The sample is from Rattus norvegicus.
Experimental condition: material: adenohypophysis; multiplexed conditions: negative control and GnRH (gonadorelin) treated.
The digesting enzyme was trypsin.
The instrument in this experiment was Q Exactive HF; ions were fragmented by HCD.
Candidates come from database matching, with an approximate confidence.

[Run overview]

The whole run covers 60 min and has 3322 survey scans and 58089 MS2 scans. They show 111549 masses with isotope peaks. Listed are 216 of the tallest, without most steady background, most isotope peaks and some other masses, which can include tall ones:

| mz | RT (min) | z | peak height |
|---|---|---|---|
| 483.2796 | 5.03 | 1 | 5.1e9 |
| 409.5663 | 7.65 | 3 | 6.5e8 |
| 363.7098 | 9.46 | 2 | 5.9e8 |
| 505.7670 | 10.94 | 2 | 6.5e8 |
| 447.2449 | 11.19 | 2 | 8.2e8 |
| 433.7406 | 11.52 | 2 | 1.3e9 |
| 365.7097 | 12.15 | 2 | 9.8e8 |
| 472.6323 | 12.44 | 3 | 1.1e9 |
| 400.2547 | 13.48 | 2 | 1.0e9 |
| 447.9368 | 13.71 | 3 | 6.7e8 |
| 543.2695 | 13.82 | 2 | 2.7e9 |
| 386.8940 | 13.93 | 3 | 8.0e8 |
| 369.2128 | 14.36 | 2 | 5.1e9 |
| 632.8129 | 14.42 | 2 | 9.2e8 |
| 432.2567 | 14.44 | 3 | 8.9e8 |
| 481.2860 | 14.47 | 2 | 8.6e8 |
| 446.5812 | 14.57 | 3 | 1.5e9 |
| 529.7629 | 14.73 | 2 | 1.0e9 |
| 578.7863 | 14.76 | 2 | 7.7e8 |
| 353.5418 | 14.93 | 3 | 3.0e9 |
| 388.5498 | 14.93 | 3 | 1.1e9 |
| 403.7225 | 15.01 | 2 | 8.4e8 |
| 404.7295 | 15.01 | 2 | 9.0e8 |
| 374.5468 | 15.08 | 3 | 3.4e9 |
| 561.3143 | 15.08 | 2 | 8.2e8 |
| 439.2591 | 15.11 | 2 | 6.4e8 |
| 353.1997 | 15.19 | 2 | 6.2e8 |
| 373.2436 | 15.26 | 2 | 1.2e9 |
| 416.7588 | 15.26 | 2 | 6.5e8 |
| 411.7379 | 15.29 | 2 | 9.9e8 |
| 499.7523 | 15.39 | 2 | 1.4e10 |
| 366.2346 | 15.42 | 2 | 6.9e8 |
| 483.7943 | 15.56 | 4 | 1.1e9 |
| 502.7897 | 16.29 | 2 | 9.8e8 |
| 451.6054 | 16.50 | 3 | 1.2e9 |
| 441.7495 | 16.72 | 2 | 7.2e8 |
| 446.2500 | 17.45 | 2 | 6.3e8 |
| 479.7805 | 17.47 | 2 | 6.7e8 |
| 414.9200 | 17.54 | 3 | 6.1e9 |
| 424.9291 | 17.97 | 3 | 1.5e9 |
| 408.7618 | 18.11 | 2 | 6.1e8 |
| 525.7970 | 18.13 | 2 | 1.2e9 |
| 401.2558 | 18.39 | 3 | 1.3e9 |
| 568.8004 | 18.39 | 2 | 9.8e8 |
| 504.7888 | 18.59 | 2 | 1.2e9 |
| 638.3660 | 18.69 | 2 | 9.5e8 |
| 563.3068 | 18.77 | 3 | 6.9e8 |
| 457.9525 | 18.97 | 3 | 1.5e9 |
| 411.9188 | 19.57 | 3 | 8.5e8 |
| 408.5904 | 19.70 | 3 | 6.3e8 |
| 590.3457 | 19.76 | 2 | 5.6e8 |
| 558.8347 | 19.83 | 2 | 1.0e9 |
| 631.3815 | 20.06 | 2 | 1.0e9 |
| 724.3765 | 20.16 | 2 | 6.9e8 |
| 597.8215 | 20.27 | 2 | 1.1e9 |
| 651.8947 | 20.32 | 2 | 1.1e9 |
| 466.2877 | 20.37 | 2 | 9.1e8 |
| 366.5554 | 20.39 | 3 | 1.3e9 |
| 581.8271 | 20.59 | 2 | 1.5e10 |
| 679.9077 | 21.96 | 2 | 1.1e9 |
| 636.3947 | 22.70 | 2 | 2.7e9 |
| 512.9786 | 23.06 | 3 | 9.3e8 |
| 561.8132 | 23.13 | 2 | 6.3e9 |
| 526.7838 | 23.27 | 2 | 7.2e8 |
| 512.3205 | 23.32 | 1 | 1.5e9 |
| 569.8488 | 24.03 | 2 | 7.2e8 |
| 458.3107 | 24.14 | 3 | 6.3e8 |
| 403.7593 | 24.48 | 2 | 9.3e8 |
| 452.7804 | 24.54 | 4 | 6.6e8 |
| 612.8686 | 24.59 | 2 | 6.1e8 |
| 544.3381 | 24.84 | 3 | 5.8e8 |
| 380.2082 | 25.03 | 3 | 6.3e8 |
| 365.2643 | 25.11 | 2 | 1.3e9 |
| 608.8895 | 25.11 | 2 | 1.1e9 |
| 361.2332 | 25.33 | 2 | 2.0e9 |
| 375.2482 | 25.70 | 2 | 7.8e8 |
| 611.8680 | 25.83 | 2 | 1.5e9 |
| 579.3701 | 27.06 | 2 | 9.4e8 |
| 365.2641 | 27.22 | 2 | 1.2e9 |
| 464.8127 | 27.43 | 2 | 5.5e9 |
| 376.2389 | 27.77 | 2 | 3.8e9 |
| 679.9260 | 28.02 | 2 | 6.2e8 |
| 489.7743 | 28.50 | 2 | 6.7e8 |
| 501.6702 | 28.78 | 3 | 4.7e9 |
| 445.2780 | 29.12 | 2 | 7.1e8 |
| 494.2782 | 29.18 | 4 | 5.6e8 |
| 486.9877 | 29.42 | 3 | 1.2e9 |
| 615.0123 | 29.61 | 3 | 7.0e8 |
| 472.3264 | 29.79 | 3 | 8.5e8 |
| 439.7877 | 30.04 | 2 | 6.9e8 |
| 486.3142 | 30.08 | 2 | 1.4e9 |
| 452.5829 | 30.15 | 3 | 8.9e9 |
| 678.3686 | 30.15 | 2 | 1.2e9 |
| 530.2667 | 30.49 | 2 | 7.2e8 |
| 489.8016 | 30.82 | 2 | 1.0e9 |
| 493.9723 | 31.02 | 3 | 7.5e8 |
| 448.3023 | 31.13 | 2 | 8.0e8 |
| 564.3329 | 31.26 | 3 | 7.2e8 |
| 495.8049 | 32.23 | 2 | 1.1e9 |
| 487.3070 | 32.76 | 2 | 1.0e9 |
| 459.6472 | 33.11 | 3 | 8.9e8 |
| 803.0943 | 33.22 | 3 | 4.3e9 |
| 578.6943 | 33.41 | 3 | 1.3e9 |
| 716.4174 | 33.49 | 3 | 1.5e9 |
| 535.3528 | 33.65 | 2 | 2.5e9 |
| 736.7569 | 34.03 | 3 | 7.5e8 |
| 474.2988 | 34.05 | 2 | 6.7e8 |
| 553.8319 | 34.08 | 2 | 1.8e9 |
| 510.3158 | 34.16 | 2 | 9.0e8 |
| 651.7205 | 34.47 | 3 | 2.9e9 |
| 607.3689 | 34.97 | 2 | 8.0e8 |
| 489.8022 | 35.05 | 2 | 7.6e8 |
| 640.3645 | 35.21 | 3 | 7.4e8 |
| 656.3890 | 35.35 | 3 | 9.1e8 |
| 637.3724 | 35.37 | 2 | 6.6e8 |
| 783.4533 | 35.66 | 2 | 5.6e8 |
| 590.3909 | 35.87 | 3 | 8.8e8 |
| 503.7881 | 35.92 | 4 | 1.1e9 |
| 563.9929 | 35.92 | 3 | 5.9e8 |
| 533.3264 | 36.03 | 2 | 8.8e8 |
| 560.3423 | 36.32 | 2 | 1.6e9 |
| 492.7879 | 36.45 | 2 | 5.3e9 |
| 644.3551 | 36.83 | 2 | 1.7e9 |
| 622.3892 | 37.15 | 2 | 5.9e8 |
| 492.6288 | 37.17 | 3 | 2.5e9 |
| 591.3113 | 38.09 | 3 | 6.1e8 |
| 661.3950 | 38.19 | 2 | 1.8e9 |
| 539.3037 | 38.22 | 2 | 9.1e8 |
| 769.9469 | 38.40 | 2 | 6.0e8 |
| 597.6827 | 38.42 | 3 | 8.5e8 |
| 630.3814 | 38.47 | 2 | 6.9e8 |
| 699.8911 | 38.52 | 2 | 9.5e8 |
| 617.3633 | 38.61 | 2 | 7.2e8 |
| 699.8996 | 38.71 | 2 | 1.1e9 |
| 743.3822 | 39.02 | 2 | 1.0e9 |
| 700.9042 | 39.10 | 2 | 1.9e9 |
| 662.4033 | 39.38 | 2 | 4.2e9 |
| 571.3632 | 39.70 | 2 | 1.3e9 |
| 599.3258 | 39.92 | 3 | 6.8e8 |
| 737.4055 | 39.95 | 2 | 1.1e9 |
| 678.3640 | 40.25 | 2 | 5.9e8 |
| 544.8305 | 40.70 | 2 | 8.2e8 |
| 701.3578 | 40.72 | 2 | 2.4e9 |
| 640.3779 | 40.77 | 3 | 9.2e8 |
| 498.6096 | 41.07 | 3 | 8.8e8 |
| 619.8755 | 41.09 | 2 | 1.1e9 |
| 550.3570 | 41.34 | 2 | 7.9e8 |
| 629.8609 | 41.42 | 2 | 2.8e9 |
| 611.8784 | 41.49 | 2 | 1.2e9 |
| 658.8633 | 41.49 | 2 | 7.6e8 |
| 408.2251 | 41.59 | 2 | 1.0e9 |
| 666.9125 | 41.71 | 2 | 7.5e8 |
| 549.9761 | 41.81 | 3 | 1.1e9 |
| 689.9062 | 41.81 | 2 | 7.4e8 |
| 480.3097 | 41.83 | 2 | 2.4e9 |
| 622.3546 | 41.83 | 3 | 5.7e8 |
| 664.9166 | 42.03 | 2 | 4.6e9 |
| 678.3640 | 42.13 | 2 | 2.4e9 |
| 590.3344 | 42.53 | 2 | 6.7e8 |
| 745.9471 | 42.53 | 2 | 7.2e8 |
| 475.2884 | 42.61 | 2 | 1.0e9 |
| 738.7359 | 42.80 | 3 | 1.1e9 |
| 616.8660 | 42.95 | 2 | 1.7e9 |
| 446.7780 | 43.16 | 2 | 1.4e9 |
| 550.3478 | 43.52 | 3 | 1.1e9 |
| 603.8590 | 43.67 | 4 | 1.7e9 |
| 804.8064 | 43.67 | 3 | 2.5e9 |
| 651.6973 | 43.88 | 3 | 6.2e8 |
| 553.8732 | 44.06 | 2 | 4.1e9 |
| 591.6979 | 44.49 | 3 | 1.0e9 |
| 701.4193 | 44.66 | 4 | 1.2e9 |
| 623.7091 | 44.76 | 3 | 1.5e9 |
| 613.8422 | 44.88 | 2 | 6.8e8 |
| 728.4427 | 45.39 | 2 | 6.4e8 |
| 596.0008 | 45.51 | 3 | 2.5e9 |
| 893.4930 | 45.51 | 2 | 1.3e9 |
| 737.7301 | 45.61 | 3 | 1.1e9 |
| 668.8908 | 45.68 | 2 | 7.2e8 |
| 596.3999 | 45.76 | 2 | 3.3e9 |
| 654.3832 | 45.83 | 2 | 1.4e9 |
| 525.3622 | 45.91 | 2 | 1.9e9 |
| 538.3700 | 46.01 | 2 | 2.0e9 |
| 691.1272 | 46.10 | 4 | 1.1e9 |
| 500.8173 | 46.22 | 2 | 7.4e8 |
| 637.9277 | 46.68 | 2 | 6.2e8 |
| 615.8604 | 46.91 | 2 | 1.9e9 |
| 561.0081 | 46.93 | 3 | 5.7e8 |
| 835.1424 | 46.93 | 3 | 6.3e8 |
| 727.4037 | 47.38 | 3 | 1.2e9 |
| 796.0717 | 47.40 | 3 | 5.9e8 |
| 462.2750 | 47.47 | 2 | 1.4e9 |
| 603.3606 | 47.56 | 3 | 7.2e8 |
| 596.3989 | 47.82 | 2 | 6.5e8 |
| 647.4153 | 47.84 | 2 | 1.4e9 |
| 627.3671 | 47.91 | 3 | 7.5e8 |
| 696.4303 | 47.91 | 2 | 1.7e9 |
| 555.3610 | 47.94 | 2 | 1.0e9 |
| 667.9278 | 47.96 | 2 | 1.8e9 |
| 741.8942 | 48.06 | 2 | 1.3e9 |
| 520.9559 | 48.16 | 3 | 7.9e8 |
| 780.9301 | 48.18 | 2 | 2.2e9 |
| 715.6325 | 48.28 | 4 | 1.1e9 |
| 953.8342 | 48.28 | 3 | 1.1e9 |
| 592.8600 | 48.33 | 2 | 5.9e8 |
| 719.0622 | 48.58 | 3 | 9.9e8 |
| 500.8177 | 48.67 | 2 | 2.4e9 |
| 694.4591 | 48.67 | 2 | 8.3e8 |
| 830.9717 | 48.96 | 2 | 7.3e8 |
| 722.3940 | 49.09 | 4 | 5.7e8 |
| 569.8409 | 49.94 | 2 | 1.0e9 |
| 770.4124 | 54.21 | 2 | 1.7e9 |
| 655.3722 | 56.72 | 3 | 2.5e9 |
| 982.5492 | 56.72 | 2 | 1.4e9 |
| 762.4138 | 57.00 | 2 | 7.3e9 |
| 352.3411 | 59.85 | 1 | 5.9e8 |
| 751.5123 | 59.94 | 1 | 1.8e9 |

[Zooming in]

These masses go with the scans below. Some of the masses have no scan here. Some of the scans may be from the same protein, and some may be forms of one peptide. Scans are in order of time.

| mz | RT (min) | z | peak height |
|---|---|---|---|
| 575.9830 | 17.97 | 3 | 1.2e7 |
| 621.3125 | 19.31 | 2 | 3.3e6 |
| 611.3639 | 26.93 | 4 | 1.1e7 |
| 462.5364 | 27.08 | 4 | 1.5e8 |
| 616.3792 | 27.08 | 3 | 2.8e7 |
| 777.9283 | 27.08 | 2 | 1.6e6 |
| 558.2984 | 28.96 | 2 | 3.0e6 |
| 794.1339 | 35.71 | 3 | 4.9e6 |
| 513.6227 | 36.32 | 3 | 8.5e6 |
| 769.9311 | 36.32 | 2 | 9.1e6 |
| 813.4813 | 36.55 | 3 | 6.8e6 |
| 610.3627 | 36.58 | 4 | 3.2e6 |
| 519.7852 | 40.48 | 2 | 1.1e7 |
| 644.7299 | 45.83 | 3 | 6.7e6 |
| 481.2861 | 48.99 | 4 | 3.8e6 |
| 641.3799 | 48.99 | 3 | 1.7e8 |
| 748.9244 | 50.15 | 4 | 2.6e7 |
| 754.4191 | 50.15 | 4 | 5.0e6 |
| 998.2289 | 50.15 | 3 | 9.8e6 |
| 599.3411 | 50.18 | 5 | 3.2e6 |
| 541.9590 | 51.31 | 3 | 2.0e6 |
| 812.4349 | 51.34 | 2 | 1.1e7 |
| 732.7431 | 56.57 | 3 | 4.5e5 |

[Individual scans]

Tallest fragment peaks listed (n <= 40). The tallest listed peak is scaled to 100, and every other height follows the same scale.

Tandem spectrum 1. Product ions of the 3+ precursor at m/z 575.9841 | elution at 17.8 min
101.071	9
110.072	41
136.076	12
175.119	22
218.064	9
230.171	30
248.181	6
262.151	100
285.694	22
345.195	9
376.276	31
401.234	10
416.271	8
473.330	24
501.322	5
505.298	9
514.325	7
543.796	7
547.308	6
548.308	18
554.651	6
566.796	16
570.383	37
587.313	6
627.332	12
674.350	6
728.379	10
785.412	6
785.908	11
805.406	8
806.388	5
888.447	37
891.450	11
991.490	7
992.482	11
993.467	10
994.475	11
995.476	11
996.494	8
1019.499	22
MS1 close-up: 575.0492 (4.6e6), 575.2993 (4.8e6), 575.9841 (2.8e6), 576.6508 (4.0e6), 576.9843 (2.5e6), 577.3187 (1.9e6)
Fragment ions: 376.276 y1 | 473.330 y2 | 570.383 y3 | 285.694 y3^2 | 587.313 y10^2 | 110.072 immonium H | 230.171 cleaved tag
Possible peptides:
#1 [+229.1629]-HWSSSSASPPPK[+229.1629] (highly likely, 90%)

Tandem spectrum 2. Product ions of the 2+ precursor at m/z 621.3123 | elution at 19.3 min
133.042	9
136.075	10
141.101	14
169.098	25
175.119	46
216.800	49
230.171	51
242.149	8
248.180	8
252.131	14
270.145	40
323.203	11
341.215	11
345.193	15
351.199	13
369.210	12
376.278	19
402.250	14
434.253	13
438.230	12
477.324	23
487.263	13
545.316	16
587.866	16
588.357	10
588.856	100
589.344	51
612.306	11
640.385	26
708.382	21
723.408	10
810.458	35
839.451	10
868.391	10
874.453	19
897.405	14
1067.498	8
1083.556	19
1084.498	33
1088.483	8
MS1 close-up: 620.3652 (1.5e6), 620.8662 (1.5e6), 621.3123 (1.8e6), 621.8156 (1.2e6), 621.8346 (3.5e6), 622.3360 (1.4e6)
Fragment ions: 175.119 y1 | 345.193 b1 | 545.316 b3 | 708.382 b4 | 868.391 b5 | 1067.498 b7 | 612.306 prec-H2O^2 | 133.042 immonium C(cam) | 136.075 immonium Y | 230.171 cleaved tag
Possible peptides:
#1 [+229.1629]-DSLYC[+57.0215]AQR (more likely than not, 65%)
#2 something unlisted (less likely, 35%)

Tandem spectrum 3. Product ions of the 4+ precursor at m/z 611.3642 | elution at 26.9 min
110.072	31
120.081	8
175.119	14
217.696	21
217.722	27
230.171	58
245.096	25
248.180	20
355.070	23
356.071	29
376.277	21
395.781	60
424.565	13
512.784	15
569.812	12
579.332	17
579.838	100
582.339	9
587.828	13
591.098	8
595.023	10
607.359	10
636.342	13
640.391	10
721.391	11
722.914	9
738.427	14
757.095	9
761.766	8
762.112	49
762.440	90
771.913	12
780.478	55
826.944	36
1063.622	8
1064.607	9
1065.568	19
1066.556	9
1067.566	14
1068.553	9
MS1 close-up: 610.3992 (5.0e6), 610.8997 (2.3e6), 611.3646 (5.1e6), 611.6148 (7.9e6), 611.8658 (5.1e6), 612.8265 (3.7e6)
Fragment ions: 376.277 y1 | 395.781 y3^2 | 582.339 y6^2 | 595.023 y9^3 | 640.391 b7^2 | 826.944 b10^2 | 230.171 cleaved tag
Possible peptides:
#1 [+229.1629]-TVTEYK[+229.1629]VEEDGK[+229.1629]K[+229.1629] (highly likely, 90%)

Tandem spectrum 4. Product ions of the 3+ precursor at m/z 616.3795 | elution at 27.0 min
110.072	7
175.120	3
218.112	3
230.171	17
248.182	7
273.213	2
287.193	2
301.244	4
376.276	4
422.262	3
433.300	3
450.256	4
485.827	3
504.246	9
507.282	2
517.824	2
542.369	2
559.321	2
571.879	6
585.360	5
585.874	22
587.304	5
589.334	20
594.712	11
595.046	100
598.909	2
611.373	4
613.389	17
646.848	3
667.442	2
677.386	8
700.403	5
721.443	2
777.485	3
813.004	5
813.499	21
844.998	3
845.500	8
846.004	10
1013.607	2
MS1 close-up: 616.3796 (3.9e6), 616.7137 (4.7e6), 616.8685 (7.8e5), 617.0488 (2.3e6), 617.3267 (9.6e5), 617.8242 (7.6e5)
Fragment ions: 376.276 y1 | 433.300 y2 | 677.386 y4 | 517.824 y5^2 | 287.193 b1 | 450.256 b2 | 700.403 b4 | 585.874 b6^2 | 613.389 y4-CH4SO | 485.827 y5-CH4SO^2 | 422.262 a2 | 559.321 a3 | 595.046 prec-CH4SO^3 | 110.072 immonium H | 230.171 cleaved tag
Possible peptides:
#1 [+229.1629]-GYHLLK[+229.1629]PM[+15.9949]GK[+229.1629] (almost certain, 99%)

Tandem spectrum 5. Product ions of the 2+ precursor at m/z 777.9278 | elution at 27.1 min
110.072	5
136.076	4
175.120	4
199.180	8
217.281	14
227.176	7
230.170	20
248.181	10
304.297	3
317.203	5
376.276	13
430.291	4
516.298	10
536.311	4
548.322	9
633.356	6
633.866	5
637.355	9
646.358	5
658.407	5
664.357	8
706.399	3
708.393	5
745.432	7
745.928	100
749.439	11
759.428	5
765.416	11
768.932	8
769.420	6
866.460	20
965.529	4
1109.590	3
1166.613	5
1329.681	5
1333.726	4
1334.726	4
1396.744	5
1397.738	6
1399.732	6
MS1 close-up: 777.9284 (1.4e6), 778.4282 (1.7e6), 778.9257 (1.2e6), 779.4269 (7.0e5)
Fragment ions: 376.276 y1 | 317.203 b1 | 430.291 b2 | 646.358 b4 | 745.928 prec-CH4SO^2 | 768.932 prec-H2O^2 | 769.420 prec-NH3^2 | 230.170 cleaved tag
Possible peptides:
#1 [+229.1629]-SLSEAM[+15.9949]SVEK[+229.1629] (highly likely, 90%)

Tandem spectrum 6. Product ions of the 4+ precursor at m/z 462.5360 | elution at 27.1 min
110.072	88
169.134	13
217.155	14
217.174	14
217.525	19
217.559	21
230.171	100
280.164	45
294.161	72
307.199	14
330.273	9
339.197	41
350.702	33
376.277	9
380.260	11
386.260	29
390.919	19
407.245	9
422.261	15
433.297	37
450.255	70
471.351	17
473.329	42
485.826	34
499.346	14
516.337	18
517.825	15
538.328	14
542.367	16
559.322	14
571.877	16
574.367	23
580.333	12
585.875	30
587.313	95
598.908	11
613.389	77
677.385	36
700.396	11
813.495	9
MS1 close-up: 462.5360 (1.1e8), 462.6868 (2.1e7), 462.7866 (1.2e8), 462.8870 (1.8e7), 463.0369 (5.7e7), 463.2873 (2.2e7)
Same neutral mass as scan 4, at another charge and at about the same time. Recurring here: that scan's b2, b4, b6^2, y1, y2, y4 and y5^2.
Fragment ions: 376.277 y1 | 433.297 y2 | 217.155 y2^2 | 580.333 y3 | 677.385 y4 | 339.197 y4^2 | 517.825 y5^2 | 574.367 y6^2 | 450.255 b2 | 587.313 b3 | 294.161 b3^2 | 700.396 b4 | 350.702 b4^2 | 407.245 b5^2 | 585.875 b6^2 | 390.919 b6^3 | 516.337 y3-CH4SO | 613.389 y4-CH4SO | 307.199 y4-CH4SO^2 | 485.826 y5-CH4SO^2 | 542.367 y6-CH4SO^2 | 422.261 a2 | 559.322 a3 | 471.351 int LK[+229.1629] | 110.072 immonium H | 230.171 cleaved tag
Possible peptides:
#1 [+229.1629]-GYHLLK[+229.1629]PM[+15.9949]GK[+229.1629] (almost certain, 99%)

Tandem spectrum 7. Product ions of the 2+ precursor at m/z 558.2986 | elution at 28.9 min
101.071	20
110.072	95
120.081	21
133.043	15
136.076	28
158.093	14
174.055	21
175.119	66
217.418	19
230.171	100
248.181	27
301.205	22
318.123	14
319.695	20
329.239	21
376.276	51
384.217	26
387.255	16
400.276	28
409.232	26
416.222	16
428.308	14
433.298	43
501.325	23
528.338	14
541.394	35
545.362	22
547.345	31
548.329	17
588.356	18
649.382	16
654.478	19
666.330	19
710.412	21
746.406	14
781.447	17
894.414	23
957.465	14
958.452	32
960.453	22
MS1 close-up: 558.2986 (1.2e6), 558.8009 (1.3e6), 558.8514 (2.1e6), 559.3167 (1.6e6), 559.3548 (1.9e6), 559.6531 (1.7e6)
Fragment ions: 175.119 y1 | 301.205 b1 | 400.276 b2 | 547.345 b3 | 710.412 b4 | 781.447 b5 | 158.093 y1-NH3 | 318.123 y2-NH3 | 120.081 immonium F | 133.043 immonium C(cam) | 136.076 immonium Y | 230.171 cleaved tag
Possible peptides:
#1 [+229.1629]-AVFYAC[+57.0215]R (almost certain, 99%)

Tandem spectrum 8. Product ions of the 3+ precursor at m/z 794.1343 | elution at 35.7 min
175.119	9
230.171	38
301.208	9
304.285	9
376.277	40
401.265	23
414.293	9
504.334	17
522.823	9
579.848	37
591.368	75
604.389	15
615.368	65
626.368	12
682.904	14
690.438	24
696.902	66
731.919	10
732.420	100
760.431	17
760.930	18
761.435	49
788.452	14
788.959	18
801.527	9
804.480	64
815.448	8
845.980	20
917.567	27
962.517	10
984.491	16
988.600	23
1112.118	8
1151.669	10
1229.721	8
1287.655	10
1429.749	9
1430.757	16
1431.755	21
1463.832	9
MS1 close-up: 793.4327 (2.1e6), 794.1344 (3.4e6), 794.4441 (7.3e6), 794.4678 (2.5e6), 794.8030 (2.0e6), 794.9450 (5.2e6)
Fragment ions: 376.277 y1 | 504.334 y2 | 591.368 y3 | 690.438 y4 | 804.480 y5 | 917.567 y6 | 988.600 y7 | 1151.669 y8 | 801.527 b3 | 401.265 b3^2 | 522.823 b6^2 | 579.848 b7^2 | 1229.721 b8 | 615.368 b8^2 | 696.902 b9^2 | 1463.832 b10 | 732.420 b10^2 | 788.959 b11^2 | 845.980 b12^2 | 788.452 prec-NH3^3 | 230.171 cleaved tag
Possible peptides:
#1 [+229.1629]-K[+229.1629]VDGSVNAYAINVSQK[+229.1629] (almost certain, 99%)

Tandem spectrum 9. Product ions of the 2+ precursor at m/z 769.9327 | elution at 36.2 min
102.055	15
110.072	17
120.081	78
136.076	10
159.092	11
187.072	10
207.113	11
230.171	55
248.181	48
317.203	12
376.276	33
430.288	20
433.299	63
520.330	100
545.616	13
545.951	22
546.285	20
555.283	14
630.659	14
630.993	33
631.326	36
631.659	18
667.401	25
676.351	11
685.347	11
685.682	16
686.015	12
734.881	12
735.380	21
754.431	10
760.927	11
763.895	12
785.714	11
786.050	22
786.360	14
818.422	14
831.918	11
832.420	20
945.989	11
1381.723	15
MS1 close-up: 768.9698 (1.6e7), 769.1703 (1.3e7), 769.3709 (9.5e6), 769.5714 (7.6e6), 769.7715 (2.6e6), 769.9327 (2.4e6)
Compared with scan 5, this peptide measures about 15.99 Da lighter. Recurring here: scan 5's b1, b2 and y1.
Fragment ions: 376.276 y1 | 555.283 y8^2 | 317.203 b1 | 430.288 b2 | 546.285 y8-H2O^2 | 760.927 prec-H2O^2 | 102.055 immonium E | 230.171 cleaved tag
Possible peptides:
#1 [+229.1629]-SLSEAMSVEK[+229.1629] (highly likely, 90%)

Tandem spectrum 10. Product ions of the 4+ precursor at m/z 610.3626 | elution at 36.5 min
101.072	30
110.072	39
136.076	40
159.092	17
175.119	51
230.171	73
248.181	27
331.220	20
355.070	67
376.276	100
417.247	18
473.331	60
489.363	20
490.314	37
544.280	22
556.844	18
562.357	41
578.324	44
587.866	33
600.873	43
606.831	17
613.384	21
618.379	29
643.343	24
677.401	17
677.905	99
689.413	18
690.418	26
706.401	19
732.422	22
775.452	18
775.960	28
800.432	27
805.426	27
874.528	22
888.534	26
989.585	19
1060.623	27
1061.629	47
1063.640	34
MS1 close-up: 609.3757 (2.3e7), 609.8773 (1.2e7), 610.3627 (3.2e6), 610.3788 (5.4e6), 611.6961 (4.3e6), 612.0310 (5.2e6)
Fragment ions: 376.276 y1 | 490.314 y2 | 618.379 y3 | 689.413 y4 | 805.426 y13^2 | 556.844 b6^2 | 613.384 b7^2 | 677.905 b8^2 | 775.960 b10^2 | 331.220 a1 | 101.072 immonium Q | 230.171 cleaved tag
Possible peptides:
#1 [+229.1629]-EK[+229.1629]LPGELEPVQAAQNK[+229.1629] (almost certain, 99%)

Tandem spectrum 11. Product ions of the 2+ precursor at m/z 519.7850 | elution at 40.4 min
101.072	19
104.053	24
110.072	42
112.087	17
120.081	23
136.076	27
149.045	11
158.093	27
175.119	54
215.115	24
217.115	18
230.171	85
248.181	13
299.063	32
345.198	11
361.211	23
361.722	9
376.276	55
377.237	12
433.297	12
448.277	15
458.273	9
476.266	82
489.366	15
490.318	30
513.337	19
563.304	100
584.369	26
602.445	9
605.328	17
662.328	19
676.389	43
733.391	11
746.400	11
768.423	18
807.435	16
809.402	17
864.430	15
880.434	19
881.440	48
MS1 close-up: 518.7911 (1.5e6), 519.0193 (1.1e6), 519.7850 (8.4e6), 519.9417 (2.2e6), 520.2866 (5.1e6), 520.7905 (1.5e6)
Fragment ions: 175.119 y1 | 476.266 y4 | 662.328 y6 | 377.237 b1 | 448.277 b2 | 563.304 b3 | 676.389 b4 | 807.435 b5 | 158.093 y1-NH3 | 215.115 y2-NH3 | 104.053 immonium M | 112.087 immonium R-NH3 | 120.081 immonium F | 230.171 cleaved tag
Possible peptides:
#1 [+229.1629]-FADLMGR (almost certain, 98%)

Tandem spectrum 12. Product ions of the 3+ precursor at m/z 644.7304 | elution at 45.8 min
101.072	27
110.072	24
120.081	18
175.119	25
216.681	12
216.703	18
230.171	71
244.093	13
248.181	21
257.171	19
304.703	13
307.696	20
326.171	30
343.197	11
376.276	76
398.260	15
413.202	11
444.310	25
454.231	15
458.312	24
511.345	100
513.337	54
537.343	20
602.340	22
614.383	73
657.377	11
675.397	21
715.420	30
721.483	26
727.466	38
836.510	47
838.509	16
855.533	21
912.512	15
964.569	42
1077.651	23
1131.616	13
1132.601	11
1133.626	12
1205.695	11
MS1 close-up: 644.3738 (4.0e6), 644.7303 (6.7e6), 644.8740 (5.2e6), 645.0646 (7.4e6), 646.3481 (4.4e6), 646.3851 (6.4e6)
Fragment ions: 376.276 y1 | 513.337 y2 | 257.171 y2^2 | 614.383 y3 | 307.696 y3^2 | 727.466 y4 | 855.533 y5 | 398.260 b2 | 511.345 b3 | 721.483 b5 | 836.510 b6 | 964.569 b7 | 1077.651 b8 | 838.509 y5-NH3 | 244.093 int DQ | 326.171 int PLD | 343.197 int QIT | 454.231 int PLDQ | 101.072 immonium Q | 110.072 immonium H | 230.171 cleaved tag
Possible peptides:
#1 [+229.1629]-PALPLDQLQITHK[+229.1629] (almost certain, 99%)

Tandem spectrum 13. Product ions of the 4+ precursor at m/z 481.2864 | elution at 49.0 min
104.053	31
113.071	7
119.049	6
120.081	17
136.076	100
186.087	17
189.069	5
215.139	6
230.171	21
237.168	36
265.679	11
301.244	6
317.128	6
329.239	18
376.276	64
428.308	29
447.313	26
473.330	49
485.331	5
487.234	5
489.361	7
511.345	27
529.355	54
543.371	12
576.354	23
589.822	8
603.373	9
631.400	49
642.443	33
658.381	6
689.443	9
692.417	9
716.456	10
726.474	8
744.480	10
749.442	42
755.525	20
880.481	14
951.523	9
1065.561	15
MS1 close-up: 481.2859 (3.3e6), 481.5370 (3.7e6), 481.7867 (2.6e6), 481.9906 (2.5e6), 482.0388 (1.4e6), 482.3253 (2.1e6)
Fragment ions: 376.276 y1 | 473.330 y2 | 237.168 y2^2 | 265.679 y3^2 | 631.400 y4 | 744.480 y5 | 329.239 b1 | 428.308 b2 | 529.355 b3 | 692.417 b4 | 749.442 b5 | 880.481 b6 | 951.523 b7 | 1065.561 b8 | 726.474 y5-H2O | 511.345 b3-H2O | 301.244 a1 | 186.087 int AN | 189.069 int GM | 215.139 int LT | 317.128 int MAN | 104.053 immonium M | 136.076 immonium Y | 230.171 cleaved tag
Possible peptides:
#1 [+229.1629]-VVTYGMANLLTGPK[+229.1629] (almost certain, 99%)

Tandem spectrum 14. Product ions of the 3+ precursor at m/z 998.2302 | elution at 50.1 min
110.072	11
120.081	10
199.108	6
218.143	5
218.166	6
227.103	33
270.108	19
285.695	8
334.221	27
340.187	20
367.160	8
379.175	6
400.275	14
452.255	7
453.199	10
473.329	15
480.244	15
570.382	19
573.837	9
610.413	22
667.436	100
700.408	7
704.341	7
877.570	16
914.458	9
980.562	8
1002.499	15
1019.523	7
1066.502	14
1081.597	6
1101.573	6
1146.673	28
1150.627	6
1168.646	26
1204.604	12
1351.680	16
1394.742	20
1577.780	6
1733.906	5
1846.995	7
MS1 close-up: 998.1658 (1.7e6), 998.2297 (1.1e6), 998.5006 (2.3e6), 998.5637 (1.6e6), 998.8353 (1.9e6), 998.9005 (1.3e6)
Fragment ions: 473.329 y2 | 570.382 y3 | 285.695 y3^2 | 667.436 y4 | 334.221 y4^2 | 877.570 y6 | 1146.673 y9 | 573.837 y9^2 | 400.275 b2 | 610.413 b4 | 980.562 b8 | 1081.597 b9 | 1168.646 b10 | 1394.742 b12 | 1733.906 b15 | 1846.995 b16 | 1150.627 b10-H2O | 199.108 int PT | 227.103 int PE | 270.108 int PGD | 340.187 int PEL | 367.160 int PGDP | 453.199 int PEPE | 480.244 int PGDPL
Possible peptides:
#1 [+229.1629]-GIPLPTGDTSPEPELLPGDPLPPPK[+229.1629] (almost certain, 99%)

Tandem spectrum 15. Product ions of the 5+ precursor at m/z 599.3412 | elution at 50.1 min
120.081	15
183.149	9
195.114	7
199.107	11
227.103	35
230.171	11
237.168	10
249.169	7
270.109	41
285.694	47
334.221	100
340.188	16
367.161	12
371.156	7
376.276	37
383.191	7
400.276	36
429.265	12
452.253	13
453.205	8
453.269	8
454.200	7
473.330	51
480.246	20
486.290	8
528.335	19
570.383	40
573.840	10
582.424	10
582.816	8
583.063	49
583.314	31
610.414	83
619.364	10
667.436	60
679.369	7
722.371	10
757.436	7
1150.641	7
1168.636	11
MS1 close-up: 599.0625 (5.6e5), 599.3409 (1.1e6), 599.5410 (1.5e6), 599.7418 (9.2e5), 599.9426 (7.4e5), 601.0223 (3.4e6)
The same neutral mass as scan 14, in a different charge state and at about the same time. Shared peaks include that scan's b4, b10, y2, y3, y3^2, y4, y4^2 and y9^2.
Fragment ions: 376.276 y1 | 473.330 y2 | 237.168 y2^2 | 570.383 y3 | 285.694 y3^2 | 667.436 y4 | 334.221 y4^2 | 573.840 y9^2 | 400.276 b2 | 610.414 b4 | 1168.636 b10 | 1150.641 b10-H2O | 195.114 int PP | 199.107 int PT | 227.103 int PE | 270.109 int PGD | 340.188 int PEL | 367.161 int PGDP | 371.156 int PTGD | 383.191 int LPGD | 453.269 int PELL | 480.246 int PGDPL | 679.369 int PEPELL | 230.171 cleaved tag
Possible peptides:
#1 [+229.1629]-GIPLPTGDTSPEPELLPGDPLPPPK[+229.1629] (highly likely, 90%)

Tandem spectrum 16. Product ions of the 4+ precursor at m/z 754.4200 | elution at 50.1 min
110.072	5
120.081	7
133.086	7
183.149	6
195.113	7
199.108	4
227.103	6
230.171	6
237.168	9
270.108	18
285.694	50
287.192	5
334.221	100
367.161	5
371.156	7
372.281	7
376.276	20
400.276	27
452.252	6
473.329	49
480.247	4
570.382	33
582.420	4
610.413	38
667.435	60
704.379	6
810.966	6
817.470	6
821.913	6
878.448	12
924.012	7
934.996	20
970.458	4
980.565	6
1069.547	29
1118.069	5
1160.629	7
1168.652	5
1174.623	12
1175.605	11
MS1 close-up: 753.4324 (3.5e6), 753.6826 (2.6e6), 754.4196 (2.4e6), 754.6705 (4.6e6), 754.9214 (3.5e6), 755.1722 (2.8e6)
Fragment ions: 376.276 y1 | 473.329 y2 | 237.168 y2^2 | 570.382 y3 | 285.694 y3^2 | 667.435 y4 | 334.221 y4^2 | 810.966 y13^2 | 924.012 y15^2 | 287.192 b1 | 400.276 b2 | 610.413 b4 | 980.565 b8 | 1168.652 b10 | 372.281 a2 | 582.420 a4 | 195.113 int PP | 199.108 int PT | 227.103 int PE | 270.108 int PGD | 367.161 int PGDP | 371.156 int PTGD | 480.247 int PGDPL | 230.171 cleaved tag
Possible peptides:
#1 [+229.1629]-GIPLPTGDTSPEPELLPGDPLPPPK[+229.1629] with a sodium ion in place of a proton (+21.982 Da); the site is not settled (about even, 40%)
#2 something unlisted (about even, 60%)

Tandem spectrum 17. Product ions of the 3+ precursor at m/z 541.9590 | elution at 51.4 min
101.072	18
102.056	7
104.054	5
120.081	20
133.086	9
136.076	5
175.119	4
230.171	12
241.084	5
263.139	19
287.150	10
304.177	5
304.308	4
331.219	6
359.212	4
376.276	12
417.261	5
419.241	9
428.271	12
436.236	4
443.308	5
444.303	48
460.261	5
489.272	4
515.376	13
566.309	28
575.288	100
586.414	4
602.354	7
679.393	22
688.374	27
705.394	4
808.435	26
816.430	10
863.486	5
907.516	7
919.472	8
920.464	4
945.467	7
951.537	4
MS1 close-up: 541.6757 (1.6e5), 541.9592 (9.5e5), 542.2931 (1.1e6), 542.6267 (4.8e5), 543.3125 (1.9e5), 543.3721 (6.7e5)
Fragment ions: 263.139 y2 | 419.241 y3 | 566.309 y4 | 679.393 y5 | 808.435 y6 | 359.212 b1 | 460.261 b2 | 575.288 b3 | 688.374 b4 | 816.430 b5 | 945.467 b6 | 919.472 y7-NH3 | 331.219 a1 | 304.177 int FR | 417.261 int LFR | 101.072 immonium Q | 102.056 immonium E | 120.081 immonium F | 230.171 cleaved tag
Possible peptides:
#1 [+229.1629]-ETDLQELFRPF (almost certain, 99%)

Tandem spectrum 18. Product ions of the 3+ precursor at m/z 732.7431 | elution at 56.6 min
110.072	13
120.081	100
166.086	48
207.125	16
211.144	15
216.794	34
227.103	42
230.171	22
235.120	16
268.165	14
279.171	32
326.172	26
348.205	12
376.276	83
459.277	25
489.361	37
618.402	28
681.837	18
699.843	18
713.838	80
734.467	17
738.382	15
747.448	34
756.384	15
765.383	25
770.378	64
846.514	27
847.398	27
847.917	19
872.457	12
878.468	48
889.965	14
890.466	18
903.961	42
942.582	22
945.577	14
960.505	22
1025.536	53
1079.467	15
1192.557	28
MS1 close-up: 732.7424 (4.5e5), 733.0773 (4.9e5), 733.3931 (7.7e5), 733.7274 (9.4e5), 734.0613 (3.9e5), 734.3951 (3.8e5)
Fragment ions: 376.276 y1 | 489.361 y2 | 618.402 y3 | 747.448 y4 | 846.514 y5 | 945.577 y6 | 765.383 b4 | 878.468 b5 | 1025.536 b6 | 326.172 int PEV | 120.081 immonium F | 230.171 cleaved tag
Possible peptides:
#1 [+229.1629]-VFC[+57.0215]ELFPEVVEEIK[+229.1629] (almost certain, 99%)

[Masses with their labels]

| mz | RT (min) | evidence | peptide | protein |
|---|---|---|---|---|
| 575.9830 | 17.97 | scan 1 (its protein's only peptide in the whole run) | [+229.1629]-HWSSSSASPPPK[+229.1629] | Srrm3 (rests on one peptide) |
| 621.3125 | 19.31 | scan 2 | [+229.1629]-DSLYC[+57.0215]AQR (uncertain) | Srebf2, if the peptide is right |
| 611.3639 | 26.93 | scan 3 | [+229.1629]-TVTEYK[+229.1629]VEEDGK[+229.1629]K[+229.1629] | Eif3g |
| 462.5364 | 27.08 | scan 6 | [+229.1629]-GYHLLK[+229.1629]PM[+15.9949]GK[+229.1629] | Vat1 |
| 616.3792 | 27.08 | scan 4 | [+229.1629]-GYHLLK[+229.1629]PM[+15.9949]GK[+229.1629] | Vat1 |
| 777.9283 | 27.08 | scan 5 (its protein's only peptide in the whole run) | [+229.1629]-SLSEAM[+15.9949]SVEK[+229.1629] | a variant or close relative of Cdc73 (rests on one peptide) |
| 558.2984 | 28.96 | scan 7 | [+229.1629]-AVFYAC[+57.0215]R | Srebf2 |
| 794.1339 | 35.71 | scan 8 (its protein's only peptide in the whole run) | [+229.1629]-K[+229.1629]VDGSVNAYAINVSQK[+229.1629] | Snrnp27 (rests on one peptide) |
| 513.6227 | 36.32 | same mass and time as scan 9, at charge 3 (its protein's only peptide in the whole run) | [+229.1629]-SLSEAMSVEK[+229.1629] | a variant or close relative of Cdc73 (rests on one peptide) |
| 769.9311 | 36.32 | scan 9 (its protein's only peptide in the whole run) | [+229.1629]-SLSEAMSVEK[+229.1629] | a variant or close relative of Cdc73 (rests on one peptide) |
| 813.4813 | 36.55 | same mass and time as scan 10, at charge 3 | [+229.1629]-EK[+229.1629]LPGELEPVQAAQNK[+229.1629] | Eif3g |
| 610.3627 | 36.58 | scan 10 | [+229.1629]-EK[+229.1629]LPGELEPVQAAQNK[+229.1629] | Eif3g |
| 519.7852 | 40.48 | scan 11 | [+229.1629]-FADLMGR | Vat1 |
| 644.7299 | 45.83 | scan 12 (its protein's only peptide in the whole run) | [+229.1629]-PALPLDQLQITHK[+229.1629] | Ascc2 (rests on one peptide) |
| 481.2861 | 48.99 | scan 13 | [+229.1629]-VVTYGMANLLTGPK[+229.1629] | Vat1 |
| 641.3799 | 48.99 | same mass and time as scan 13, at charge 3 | [+229.1629]-VVTYGMANLLTGPK[+229.1629] | Vat1 |
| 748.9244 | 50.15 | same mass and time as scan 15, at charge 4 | [+229.1629]-GIPLPTGDTSPEPELLPGDPLPPPK[+229.1629] | Eif3g |
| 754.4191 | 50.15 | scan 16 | [+229.1629]-GIPLPTGDTSPEPELLPGDPLPPPK[+229.1629] + a sodium ion in place of a proton (+21.982 Da) (site open) (only a guess) | Eif3g, if the peptide is right |
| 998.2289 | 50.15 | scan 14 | [+229.1629]-GIPLPTGDTSPEPELLPGDPLPPPK[+229.1629] | Eif3g |
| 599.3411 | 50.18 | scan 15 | [+229.1629]-GIPLPTGDTSPEPELLPGDPLPPPK[+229.1629] | Eif3g |
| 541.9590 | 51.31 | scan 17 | [+229.1629]-ETDLQELFRPF | Eif3g |
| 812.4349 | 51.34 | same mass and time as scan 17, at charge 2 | [+229.1629]-ETDLQELFRPF | Eif3g |
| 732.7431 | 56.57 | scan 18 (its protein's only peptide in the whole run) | [+229.1629]-VFC[+57.0215]ELFPEVVEEIK[+229.1629] | Ube2j2 (rests on one peptide) |

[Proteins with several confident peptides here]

- Scans 3, 10, 14, 15 and 17: 4 peptides of Eukaryotic translation initiation factor 3 subunit G (Eif3g, Q5RK09). These scans cover residues 33-57, 66-78, 194-209 and 252-262 of its 320 residues. Scan 16 may belong here too.
- Scans 4, 6, 11 and 13: 3 peptides of Synaptic vesicle membrane protein VAT-1 homolog (Vat1, Q3MIE4). These scans cover residues 101-107 and 283-306 of its 404 residues.